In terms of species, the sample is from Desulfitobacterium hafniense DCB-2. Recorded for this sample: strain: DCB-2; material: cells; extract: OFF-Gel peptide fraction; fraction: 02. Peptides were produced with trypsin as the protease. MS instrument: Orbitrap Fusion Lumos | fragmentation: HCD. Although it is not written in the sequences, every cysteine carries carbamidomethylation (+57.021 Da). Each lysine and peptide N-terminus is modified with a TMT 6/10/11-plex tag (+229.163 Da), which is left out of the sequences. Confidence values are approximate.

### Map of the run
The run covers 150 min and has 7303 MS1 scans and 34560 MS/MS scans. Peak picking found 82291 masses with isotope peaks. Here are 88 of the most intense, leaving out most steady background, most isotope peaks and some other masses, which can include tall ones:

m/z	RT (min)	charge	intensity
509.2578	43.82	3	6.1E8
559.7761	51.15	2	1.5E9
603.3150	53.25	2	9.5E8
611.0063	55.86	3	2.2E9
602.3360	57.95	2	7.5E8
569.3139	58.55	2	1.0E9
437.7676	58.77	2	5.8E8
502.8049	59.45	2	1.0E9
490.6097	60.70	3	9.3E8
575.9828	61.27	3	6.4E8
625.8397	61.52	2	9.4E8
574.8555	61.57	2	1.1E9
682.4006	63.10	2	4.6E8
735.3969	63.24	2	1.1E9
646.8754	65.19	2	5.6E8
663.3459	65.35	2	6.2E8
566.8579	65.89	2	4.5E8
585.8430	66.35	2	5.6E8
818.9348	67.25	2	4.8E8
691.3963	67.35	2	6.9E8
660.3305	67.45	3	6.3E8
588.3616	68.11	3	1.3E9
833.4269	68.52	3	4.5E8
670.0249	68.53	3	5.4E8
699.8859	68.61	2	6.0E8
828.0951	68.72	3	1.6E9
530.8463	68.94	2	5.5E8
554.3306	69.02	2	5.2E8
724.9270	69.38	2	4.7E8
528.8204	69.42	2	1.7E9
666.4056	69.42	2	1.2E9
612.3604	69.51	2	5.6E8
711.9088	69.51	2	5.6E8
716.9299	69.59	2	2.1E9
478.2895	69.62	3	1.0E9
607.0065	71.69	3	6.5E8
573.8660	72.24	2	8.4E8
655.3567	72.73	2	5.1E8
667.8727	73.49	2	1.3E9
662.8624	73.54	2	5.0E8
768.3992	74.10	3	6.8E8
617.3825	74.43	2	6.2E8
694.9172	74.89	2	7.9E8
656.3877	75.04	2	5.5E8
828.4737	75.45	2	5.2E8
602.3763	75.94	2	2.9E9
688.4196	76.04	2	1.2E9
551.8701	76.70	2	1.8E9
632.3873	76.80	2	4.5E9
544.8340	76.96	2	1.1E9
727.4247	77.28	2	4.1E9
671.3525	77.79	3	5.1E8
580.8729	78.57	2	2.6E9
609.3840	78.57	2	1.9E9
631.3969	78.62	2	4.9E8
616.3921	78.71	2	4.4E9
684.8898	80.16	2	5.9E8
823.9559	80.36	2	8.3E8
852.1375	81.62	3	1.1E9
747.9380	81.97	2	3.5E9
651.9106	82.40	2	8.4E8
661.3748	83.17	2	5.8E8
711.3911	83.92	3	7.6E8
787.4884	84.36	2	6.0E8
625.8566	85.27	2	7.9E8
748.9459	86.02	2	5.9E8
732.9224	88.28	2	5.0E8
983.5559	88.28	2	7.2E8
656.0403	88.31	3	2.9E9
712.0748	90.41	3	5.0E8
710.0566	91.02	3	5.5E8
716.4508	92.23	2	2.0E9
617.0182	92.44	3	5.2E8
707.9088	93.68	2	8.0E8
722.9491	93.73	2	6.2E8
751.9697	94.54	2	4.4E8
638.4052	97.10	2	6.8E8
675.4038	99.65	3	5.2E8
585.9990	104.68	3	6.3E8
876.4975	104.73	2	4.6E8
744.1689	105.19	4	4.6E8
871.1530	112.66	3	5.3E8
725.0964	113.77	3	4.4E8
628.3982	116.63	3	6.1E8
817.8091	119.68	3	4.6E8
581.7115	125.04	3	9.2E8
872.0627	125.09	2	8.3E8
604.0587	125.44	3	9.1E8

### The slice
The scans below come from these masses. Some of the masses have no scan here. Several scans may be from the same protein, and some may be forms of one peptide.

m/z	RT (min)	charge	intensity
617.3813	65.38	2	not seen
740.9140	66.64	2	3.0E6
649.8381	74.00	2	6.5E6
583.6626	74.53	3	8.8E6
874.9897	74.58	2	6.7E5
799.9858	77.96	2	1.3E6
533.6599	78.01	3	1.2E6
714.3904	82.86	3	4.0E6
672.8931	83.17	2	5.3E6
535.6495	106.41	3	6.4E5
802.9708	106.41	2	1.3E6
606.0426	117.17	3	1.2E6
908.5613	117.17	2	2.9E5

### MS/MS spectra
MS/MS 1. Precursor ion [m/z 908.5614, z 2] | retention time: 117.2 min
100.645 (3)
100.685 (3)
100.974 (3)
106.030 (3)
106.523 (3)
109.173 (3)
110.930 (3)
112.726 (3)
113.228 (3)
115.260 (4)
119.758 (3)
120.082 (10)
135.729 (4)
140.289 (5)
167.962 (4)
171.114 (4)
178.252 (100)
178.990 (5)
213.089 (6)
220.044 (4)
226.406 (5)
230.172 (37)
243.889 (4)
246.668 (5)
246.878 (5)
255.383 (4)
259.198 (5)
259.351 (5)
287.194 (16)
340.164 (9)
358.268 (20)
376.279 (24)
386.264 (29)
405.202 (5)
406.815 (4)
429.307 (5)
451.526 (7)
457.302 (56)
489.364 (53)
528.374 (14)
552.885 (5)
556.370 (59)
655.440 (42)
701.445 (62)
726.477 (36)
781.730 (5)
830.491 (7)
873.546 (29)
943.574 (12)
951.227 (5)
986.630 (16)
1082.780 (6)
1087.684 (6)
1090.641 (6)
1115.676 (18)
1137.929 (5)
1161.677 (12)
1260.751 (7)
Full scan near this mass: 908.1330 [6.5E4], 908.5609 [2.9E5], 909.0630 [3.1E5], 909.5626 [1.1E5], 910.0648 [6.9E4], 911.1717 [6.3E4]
Assignment: GVAVVAFLEPDIK
Estimated probability: 99%
From: histidine kinase (Dhaf_1240, B8G182)
Fragment annotation: y4 (701.445) | b4 (556.370) | b3 (457.302) | y2 (489.364) | b5 (655.440) | whole tag (230.172) | b6 (726.477) | b2 (386.264) | b7 (873.546) | y1 (376.279) | a2 (358.268) | b9 (1115.676) | b8 (986.630) | b1 (287.194) | a4 (528.374) | y6 (943.574) | y8 (1161.677) | immonium F (120.082) | y5 (830.491) | y9 (1260.751) | y7 (1090.641) | a9 (1087.684) | PD internal (213.089) | a3 (429.307) | a1 (259.198) | VA internal (171.114)

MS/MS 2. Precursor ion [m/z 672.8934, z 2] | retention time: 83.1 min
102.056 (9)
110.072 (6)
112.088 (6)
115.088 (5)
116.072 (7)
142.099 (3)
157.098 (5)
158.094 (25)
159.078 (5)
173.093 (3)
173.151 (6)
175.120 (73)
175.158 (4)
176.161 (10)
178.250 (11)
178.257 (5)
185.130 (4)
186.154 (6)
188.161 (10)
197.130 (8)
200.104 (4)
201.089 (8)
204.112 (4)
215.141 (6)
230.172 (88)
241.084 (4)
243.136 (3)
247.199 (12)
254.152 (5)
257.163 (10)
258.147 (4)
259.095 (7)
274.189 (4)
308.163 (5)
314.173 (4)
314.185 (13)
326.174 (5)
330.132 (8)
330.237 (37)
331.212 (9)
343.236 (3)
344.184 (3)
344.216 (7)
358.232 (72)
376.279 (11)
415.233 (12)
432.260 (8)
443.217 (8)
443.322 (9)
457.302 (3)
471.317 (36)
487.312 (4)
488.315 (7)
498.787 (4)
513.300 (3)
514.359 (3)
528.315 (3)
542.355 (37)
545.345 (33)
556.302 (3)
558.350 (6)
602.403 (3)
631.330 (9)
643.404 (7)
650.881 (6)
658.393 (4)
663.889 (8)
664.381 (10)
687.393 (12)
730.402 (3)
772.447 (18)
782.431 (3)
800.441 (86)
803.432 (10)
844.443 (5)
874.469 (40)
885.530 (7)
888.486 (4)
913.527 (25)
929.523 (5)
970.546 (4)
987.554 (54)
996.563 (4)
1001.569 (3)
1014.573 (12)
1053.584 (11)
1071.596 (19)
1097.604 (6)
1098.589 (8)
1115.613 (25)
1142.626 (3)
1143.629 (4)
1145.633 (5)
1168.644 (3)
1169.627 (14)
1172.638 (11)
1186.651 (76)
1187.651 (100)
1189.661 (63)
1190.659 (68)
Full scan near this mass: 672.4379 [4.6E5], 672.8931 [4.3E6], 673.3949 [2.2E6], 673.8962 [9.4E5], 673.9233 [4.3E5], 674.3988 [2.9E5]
Assignment: QLAEELTGVR
Estimated probability: 99%
From: histidine kinase (Dhaf_1240, B8G182)
Fragment annotation: whole tag (230.172) | b5 (800.441) | y1 (175.120) | b1 (358.232) | y9 (987.554) | y8 (874.469) | a1 (330.237) | b3 (542.355) | b2 (471.317) | y5 (545.345) | y1-NH3 (158.094) | b6 (913.527) | b8 (1071.596) | a5 (772.447) | y3-NH3 (314.185) | y4-NH3 (415.233) | b7 (1014.573) | b8-H2O (1053.584) | precursor-NH3^2 (664.381) | y7 (803.432) | y2-NH3 (257.163) | y3 (331.212) | a2 (443.322) | immonium E (102.056) | LT-H2O internal (197.130) | AEE internal (330.132) | y4 (432.260) | LAEE internal (443.217) | precursor-H2O^2 (663.889) | AE internal (201.089) | EE internal (259.095) | a6 (885.530) | LT internal (215.141) | immonium R-NH3 (112.088) | ELT-H2O internal (326.174) | GV internal (157.098) | TG internal (159.078) | EE-H2O internal (241.084) | LA internal (185.130) | LAE internal (314.173) | TGV internal (258.147) | y2 (274.189) | b7-H2O (996.563) | AE-CO internal (173.093) | b5-H2O (782.431) | a3 (514.359) | y5-NH3 (528.315) | EL internal (243.136) | ELT internal (344.184)

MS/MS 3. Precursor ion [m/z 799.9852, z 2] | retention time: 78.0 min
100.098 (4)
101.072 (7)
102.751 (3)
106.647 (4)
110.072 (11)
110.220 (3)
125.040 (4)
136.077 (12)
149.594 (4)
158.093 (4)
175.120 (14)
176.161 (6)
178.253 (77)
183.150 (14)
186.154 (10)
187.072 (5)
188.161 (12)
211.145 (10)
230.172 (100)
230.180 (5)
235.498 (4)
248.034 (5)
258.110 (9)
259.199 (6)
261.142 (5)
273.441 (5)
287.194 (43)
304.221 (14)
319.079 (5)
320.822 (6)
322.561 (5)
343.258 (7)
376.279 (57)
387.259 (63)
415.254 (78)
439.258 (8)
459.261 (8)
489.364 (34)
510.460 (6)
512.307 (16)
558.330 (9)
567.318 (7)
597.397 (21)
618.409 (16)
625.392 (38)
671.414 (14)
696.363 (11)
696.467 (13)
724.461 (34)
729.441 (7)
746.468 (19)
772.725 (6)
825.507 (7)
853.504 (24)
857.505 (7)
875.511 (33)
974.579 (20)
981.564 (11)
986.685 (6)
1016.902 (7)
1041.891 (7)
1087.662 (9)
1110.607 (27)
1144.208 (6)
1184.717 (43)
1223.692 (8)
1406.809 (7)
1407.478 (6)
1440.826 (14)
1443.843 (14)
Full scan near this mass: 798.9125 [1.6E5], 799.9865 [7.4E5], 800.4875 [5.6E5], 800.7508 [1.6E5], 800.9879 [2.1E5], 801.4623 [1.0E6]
Assignment: GQPLVEQEIK
Estimated probability: 99%
From: Transcriptional regulator, GntR family (Dhaf_2570, B8FV88)
Fragment annotation: whole tag (230.172) | b2 (415.254) | a2 (387.259) | y1 (376.279) | y8 (1184.717) | b1 (287.194) | b4 (625.392) | b5 (724.461) | y2 (489.364) | y5 (875.511) | b8 (1110.607) | b6 (853.504) | a4 (597.397) | y6 (974.579) | y4 (746.468) | y3 (618.409) | b3 (512.307) | PL-CO internal (183.150) | a5 (696.467) | PLVEQE internal (696.363) | b7 (981.564) | PL internal (211.145) | EQ internal (258.110) | y7 (1087.662) | b9 (1223.692) | PLVE internal (439.258) | PLVEQ internal (567.318) | immonium Q (101.072) | y5-H2O (857.505) | y4-NH3 (729.441) | a6 (825.507) | a1 (259.199)

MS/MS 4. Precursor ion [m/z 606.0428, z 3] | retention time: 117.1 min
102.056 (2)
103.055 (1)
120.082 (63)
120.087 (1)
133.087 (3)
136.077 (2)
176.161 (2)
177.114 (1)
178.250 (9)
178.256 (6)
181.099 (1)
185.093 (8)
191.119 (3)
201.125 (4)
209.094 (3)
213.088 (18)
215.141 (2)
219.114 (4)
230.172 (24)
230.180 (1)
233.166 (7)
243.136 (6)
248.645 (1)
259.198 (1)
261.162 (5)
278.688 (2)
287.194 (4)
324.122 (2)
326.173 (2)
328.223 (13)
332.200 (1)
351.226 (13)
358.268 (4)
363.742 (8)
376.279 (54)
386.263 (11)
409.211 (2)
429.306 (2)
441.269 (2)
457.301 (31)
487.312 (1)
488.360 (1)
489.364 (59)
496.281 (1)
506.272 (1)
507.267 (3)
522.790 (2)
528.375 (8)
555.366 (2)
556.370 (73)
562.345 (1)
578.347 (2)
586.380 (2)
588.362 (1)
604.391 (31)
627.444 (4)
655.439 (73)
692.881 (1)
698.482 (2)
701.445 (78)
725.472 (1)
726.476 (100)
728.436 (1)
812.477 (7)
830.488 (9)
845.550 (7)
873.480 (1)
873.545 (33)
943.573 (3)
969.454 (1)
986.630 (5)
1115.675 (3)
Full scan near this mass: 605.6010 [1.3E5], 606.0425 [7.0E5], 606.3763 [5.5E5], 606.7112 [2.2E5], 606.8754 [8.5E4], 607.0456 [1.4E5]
Same neutral mass as scan 1, in a different charge state and at about the same time. The peaks in common include scan 1's b7, b8, b9, y1, y2, y4, y5 and y6.
Assignment: GVAVVAFLEPDIK
Estimated probability: 99%
From: histidine kinase (Dhaf_1240, B8G182)
Fragment annotation: b6 (726.476) | y4 (701.445) | b5 (655.439) | b4 (556.370) | immonium F (120.082) | y2 (489.364) | y1 (376.279) | b7 (873.545) | y3 (604.391) | b3 (457.301) | whole tag (230.172) | PD internal (213.088) | y4^2 (351.226) | b2 (386.263) | y5 (830.488) | a4 (528.375) | PD-CO internal (185.093) | y5-H2O (812.477) | FL-CO internal (233.166) | a7 (845.550) | LE internal (243.136) | FL internal (261.162) | b8 (986.630) | AF internal (219.114) | a5 (627.444) | b1 (287.194) | a2 (358.268) | b9 (1115.675) | y6 (943.573) | AF-CO internal (191.119) | a3 (429.306) | LE-CO internal (215.141) | a6 (698.482) | immonium E (102.056) | y3-H2O (586.380) | PDI internal (326.173) | a1 (259.198) | AFL internal (332.200)

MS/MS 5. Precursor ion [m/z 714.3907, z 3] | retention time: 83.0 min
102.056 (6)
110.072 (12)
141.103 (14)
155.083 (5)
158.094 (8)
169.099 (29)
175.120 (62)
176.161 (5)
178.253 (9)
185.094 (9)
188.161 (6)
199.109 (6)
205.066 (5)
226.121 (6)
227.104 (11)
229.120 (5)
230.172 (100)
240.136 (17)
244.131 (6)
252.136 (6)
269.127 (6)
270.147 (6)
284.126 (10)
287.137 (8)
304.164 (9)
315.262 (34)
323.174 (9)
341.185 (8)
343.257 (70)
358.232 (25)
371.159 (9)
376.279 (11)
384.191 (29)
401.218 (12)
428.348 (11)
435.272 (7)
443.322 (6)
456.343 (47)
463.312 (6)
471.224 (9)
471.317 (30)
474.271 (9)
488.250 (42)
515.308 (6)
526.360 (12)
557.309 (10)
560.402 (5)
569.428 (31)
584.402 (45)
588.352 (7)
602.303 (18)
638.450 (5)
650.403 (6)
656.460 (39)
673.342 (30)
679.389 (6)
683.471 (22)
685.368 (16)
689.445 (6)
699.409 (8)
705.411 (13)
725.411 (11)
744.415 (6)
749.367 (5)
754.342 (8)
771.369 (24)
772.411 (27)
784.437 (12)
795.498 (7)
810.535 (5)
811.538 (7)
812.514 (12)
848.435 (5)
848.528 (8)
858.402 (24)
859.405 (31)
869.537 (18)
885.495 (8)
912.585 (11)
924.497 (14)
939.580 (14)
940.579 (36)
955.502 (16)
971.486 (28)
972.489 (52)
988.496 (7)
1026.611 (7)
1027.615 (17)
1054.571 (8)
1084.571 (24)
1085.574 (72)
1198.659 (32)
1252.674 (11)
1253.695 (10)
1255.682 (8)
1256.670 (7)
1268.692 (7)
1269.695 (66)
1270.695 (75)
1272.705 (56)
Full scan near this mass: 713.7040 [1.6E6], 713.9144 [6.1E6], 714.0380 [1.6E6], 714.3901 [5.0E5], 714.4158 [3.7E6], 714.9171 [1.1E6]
Assignment: QEDAVITTVTEHNSVLR
Estimated probability: 99%
From: cysteine desulfurase (Dhaf_3910, B8FSD7)
Fragment annotation: whole tag (230.172) | b10-NH3 (1270.695) | b10-H2O (1269.695) | y1 (175.120) | b4 (673.342) | b5 (772.411) | b1 (358.232) | b3 (602.303) | y8 (955.502) | immonium H (110.072) | y6 (725.411) | b6 (885.495) | y9 (1054.571) | y1-NH3 (158.094) | y11 (1256.670) | y5 (588.352) | immonium E (102.056) | a5 (744.415)

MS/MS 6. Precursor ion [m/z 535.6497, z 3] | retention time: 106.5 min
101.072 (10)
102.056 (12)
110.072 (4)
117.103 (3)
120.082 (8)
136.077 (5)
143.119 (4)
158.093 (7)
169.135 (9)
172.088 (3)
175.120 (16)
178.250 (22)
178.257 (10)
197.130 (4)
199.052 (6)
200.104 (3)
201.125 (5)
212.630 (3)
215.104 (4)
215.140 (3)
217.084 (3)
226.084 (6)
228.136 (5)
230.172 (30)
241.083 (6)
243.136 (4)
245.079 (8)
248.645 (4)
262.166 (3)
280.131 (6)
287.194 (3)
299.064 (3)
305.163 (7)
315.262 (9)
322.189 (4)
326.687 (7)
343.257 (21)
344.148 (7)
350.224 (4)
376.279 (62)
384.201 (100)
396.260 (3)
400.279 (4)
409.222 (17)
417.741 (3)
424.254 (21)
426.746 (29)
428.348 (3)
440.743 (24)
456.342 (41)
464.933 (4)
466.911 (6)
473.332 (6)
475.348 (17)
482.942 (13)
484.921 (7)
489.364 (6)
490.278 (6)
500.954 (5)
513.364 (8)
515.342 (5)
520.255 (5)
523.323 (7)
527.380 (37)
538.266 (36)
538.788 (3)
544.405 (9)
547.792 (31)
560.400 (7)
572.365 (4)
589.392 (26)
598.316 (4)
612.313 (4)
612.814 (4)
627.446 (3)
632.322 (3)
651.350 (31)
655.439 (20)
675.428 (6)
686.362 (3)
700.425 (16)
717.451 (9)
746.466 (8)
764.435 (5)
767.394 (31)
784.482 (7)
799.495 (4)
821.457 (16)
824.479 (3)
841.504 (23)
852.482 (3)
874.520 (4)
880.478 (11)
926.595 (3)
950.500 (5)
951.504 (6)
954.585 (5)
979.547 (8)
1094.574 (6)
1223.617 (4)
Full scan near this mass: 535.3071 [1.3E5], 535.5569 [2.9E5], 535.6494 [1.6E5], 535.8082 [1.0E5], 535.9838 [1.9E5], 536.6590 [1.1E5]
Assignment: LLAQEGLIESFR
Estimated probability: 99%
From: Transcriptional regulator, GntR family (Dhaf_2570, B8FV88)
Fragment annotation: b2 (456.342) | b3 (527.380) | y4 (538.266) | y5 (651.350) | whole tag (230.172) | b6 (841.504) | b1 (343.257) | b4 (655.439) | y3 (409.222) | y7 (821.457) | y1 (175.120) | immonium E (102.056) | immonium Q (101.072) | a1 (315.262) | immonium F (120.082) | y2-NH3 (305.163) | b5 (784.482) | y1-NH3 (158.093) | y8 13C (951.504) | y8 (950.500) | b7 (954.585) | y4-H2O (520.255) | y6 (764.435) | y2 (322.189) | b6-NH3 (824.479) | a4 (627.446) | a7 (926.595) | a2 (428.348)

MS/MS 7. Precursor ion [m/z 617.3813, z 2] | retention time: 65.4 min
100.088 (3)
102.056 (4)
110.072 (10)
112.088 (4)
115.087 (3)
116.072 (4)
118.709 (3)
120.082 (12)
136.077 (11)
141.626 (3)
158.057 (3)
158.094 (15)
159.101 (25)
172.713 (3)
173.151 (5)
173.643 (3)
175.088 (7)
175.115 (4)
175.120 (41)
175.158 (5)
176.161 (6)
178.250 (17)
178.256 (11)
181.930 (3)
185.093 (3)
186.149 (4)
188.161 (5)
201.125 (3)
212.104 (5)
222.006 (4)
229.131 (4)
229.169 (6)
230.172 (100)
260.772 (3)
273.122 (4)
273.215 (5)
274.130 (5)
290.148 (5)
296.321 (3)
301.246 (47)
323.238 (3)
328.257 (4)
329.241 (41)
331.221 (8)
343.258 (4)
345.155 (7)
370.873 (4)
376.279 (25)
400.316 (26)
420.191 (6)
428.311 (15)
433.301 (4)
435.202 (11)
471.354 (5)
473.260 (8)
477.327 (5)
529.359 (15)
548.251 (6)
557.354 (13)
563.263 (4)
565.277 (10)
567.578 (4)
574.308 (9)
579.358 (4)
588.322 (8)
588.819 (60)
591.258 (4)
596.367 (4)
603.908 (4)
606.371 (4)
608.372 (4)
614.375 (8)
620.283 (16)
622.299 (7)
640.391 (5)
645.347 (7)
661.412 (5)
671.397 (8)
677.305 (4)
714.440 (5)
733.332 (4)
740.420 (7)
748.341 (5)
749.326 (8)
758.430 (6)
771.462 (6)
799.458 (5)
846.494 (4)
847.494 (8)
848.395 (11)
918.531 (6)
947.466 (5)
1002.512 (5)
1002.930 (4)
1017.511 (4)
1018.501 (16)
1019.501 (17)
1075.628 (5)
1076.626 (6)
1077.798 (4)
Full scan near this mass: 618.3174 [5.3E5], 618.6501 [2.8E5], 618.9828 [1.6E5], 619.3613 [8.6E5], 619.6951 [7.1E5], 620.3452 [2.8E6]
Assignment: none found

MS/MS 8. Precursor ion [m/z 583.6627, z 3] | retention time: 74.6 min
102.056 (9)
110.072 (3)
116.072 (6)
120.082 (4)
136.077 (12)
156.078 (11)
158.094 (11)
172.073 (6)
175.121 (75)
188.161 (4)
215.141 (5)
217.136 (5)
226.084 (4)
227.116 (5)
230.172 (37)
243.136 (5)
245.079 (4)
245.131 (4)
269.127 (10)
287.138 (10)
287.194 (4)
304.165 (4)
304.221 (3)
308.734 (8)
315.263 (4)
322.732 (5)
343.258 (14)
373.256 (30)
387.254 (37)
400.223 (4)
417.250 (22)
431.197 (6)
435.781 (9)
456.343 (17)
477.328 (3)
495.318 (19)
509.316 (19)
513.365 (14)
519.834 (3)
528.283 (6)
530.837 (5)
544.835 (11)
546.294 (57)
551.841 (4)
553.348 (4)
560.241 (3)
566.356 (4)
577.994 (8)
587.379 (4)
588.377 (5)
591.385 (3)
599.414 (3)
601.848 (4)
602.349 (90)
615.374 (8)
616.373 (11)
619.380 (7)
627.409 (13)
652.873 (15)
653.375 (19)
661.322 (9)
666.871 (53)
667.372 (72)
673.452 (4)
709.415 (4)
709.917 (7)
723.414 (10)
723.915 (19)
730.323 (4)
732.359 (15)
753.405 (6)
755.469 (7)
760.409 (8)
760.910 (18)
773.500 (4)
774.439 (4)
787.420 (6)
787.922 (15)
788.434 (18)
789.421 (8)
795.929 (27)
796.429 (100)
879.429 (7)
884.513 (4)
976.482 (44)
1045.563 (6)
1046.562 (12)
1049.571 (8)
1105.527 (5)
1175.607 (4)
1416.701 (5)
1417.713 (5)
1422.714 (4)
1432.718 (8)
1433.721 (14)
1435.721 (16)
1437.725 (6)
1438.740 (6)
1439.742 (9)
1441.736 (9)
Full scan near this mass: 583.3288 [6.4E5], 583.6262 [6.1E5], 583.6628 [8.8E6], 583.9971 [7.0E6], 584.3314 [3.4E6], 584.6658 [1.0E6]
Assignment: GKEPFADELER
Estimated probability: 99%
From: Flagellar protein (Dhaf_4139, B8FTQ5)
Fragment annotation: b7^2 (602.349) | y1 (175.121) | b8^2 13C (667.372) | y4 (546.294) | b8^2 (666.871) | y8 (976.482) | whole tag (230.172) | b3^2 (387.254) | y3 (417.250) | b5^2 (509.316) | y6 (732.359) | y1-NH3 (158.094) | b6^2 (544.835) | b9^2 (723.414) | y2-NH3 (287.138) | immonium E (102.056) | y5 (661.322) | b4^2 (435.781) | y7 (879.429) | PFAD internal (431.197) | y4-H2O (528.283) | EL internal (243.136) | PF-CO internal (217.136) | y9 (1105.527) | b2^2 (322.732) | EL-CO internal (215.141) | y2 (304.165) | DE internal (245.079) | y3-NH3 (400.223) | b3 (773.500) | PF internal (245.131) | b1 (287.194) | immonium F (120.082) | PFADE internal (560.241)

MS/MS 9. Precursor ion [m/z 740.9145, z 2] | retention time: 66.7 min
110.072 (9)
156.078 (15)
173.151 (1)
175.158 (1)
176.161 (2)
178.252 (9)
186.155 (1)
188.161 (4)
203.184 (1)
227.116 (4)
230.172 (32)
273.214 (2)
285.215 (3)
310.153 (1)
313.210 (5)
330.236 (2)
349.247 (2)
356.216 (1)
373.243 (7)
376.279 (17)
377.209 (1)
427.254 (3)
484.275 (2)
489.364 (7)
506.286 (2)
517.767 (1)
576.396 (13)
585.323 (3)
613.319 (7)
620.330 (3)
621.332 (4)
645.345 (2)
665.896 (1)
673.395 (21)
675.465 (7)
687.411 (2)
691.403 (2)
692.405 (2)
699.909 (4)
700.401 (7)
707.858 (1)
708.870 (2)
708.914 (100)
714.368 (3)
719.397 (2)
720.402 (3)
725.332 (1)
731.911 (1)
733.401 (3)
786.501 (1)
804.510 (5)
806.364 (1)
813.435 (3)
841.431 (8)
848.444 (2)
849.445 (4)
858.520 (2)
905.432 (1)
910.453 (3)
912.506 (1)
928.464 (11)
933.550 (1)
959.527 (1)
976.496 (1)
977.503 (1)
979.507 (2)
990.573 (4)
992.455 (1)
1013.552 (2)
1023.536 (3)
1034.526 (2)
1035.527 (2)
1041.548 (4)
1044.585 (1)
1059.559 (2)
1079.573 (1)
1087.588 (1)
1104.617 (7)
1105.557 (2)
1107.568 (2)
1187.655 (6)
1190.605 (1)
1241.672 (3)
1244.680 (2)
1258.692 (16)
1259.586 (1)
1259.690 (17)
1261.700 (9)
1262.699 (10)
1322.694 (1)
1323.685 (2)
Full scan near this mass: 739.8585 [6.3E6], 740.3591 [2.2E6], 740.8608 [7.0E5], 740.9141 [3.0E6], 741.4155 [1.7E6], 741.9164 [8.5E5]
Assignment: M[Oxidation]NGEEVSIK
Estimated probability: 99%
From: Cupin 2 conserved barrel domain protein (Dhaf_1644, B8FPG5)
Fragment annotation: precursor-CH4SO^2 (708.914) | whole tag (230.172) | y1 (376.279) | y3 (576.396) | b7-CH4SO (928.464) | b6-CH4SO (841.431) | y8 (1104.617) | y4 (675.465) | y2 (489.364) | b4-CH4SO (613.319) | y5 (804.510) | y7 (990.573) | b8-CH4SO (1041.548) | b2-CH4SO (427.254) | b8 (1105.557) | b3-CH4SO (484.275) | y8-NH3 (1087.588) | b5 (806.364) | y5-H2O (786.501) | b7 (992.455) | b1 (377.209) | y6 (933.550) | b6 (905.432) | precursor-H2O^2 (731.911)

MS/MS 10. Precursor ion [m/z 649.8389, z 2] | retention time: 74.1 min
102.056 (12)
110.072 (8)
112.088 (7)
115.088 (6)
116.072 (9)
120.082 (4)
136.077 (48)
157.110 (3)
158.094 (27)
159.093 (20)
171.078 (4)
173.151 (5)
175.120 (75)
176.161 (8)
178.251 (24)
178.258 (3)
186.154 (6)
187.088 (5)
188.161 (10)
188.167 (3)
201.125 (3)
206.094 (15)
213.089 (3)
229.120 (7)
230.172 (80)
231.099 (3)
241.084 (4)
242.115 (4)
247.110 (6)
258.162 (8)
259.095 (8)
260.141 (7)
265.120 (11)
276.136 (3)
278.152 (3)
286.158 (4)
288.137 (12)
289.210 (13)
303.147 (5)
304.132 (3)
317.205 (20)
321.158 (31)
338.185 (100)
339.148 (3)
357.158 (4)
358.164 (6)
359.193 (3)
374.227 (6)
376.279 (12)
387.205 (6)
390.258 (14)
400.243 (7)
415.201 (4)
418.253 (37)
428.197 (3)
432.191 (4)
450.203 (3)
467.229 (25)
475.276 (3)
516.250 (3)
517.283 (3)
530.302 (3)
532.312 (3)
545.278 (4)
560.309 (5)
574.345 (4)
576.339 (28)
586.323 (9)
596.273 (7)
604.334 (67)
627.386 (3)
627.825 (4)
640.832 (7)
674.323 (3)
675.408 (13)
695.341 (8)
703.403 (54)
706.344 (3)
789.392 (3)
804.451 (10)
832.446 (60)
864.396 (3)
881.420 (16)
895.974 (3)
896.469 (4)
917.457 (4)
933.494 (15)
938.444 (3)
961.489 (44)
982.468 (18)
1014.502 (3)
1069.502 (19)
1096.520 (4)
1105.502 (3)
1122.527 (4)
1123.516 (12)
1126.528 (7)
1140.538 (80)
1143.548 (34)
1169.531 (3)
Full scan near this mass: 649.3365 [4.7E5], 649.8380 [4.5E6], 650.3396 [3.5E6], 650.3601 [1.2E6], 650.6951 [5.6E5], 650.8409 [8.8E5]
Assignment: STWVEEYR
Estimated probability: 99%
From: Probable butyrate:acetyl-CoA coenzyme A-transferase (Dhaf_4529, B8FWN2)
Fragment annotation: y2 (338.185) | whole tag (230.172) | y1 (175.120) | b3 (604.334) | b5 (832.446) | b4 (703.403) | immonium Y (136.077) | b6 (961.489) | b2 (418.253) | y2-NH3 (321.158) | a3 (576.339) | y1-NH3 (158.094) | y3 (467.229) | immonium W (159.093) | b1 (317.205) | y7 (982.468) | y6 (881.420) | a6 (933.494) | a2 (390.258) | a1 (289.210) | a4 (675.408) | TW internal (288.137) | immonium E (102.056) | a5 (804.451) | b3-H2O (586.323) | EE internal (259.095) | WV-CO internal (258.162) | y5 (695.341) | TW-CO internal (260.141) | b2-H2O (400.243) | precursor-H2O^2 (640.832) | y4 (596.273) | immonium R-NH3 (112.088) | VE internal (229.120) | VEE internal (358.164) | TWV internal (387.205) | WVE internal (415.201) | WV internal (286.158) | EE-H2O internal (241.084) | VE-CO internal (201.125) | TWVE internal (516.250) | EE-CO internal (231.099) | y1-H2O (157.110) | y3-NH3 (450.203) | y6-NH3 (864.396)

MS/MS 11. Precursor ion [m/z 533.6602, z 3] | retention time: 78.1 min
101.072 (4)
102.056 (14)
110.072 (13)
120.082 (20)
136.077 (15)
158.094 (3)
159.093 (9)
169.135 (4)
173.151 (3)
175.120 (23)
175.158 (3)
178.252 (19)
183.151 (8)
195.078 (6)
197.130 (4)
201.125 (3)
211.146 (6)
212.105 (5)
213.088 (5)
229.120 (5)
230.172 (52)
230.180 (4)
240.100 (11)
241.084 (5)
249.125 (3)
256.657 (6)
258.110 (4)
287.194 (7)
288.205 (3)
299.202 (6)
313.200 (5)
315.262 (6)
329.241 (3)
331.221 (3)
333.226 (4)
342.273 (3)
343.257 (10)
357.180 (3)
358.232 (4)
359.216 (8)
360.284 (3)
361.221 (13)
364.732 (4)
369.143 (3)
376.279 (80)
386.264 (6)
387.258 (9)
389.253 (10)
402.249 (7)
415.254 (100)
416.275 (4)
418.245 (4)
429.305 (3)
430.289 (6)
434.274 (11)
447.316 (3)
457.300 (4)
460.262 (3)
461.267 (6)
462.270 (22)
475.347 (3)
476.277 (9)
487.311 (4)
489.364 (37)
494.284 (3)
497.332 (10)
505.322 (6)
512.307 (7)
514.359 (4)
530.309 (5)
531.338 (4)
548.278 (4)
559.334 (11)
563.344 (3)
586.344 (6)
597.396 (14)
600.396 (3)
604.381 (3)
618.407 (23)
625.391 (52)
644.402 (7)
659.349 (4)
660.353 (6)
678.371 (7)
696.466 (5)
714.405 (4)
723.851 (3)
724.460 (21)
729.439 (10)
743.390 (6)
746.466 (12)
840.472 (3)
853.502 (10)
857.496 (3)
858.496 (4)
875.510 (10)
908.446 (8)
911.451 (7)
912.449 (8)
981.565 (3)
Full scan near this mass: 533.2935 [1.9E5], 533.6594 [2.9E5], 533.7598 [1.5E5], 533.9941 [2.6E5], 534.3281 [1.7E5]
The same neutral mass as scan 3, in a different charge state and at about the same time. Recurring here: that scan's b5, b6, b7, y1, y2, y3, y4 and y5.
Assignment: GQPLVEQEIK
Estimated probability: 99%
From: Transcriptional regulator, GntR family (Dhaf_2570, B8FV88)
Fragment annotation: b2 (415.254) | y1 (376.279) | whole tag (230.172) | b4 (625.391) | y2 (489.364) | y3 (618.407) | b5 (724.460) | a4 (597.396) | immonium E (102.056) | y4 (746.466) | EQ-H2O internal (240.100) | y5 (875.510) | y4-NH3 (729.439) | b6 (853.502) | a2 (387.258) | PL-CO internal (183.151) | b1 (287.194) | b3 (512.307) | PL internal (211.146) | VE internal (229.120) | a5 (696.466) | y4-H2O^2 (364.732) | EQ internal (258.110) | immonium Q (101.072) | VE-CO internal (201.125) | y5-H2O (857.496) | VEQ internal (357.180) | b7 (981.565) | y3-H2O (600.396)

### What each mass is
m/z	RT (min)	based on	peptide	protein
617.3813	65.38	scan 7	unlabelled	-
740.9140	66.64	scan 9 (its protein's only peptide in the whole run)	M[Oxidation]NGEEVSIK	Cupin 2 conserved barrel domain protein (B8FPG5) (rests on one peptide)
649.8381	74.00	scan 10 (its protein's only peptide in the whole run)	STWVEEYR	Probable butyrate:acetyl-CoA coenzyme A-transferase (B8FWN2) (rests on one peptide)
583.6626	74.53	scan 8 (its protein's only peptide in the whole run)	GKEPFADELER	Flagellar protein (B8FTQ5) (rests on one peptide)
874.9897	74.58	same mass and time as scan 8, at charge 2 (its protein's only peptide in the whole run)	GKEPFADELER	Flagellar protein (B8FTQ5) (rests on one peptide)
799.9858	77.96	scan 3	GQPLVEQEIK	Transcriptional regulator, GntR family (B8FV88)
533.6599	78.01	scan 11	GQPLVEQEIK	Transcriptional regulator, GntR family (B8FV88)
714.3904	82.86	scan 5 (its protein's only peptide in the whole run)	QEDAVITTVTEHNSVLR	cysteine desulfurase (B8FSD7) (rests on one peptide)
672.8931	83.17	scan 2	QLAEELTGVR	histidine kinase (B8G182)
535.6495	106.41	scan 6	LLAQEGLIESFR	Transcriptional regulator, GntR family (B8FV88)
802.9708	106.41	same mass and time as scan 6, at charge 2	LLAQEGLIESFR	Transcriptional regulator, GntR family (B8FV88)
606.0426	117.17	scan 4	GVAVVAFLEPDIK	histidine kinase (B8G182)
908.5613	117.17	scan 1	GVAVVAFLEPDIK	histidine kinase (B8G182)

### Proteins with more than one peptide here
- Scans 1, 2 and 4: 2 peptides of histidine kinase (Dhaf_1240, B8G182). These scans cover residues 151-163 and 315-324 of its 541 residues.
- Scans 3, 6 and 11: 2 peptides of Transcriptional regulator, GntR family (Dhaf_2570, B8FV88). These scans cover residues 56-67 and 150-159 of its 241 residues.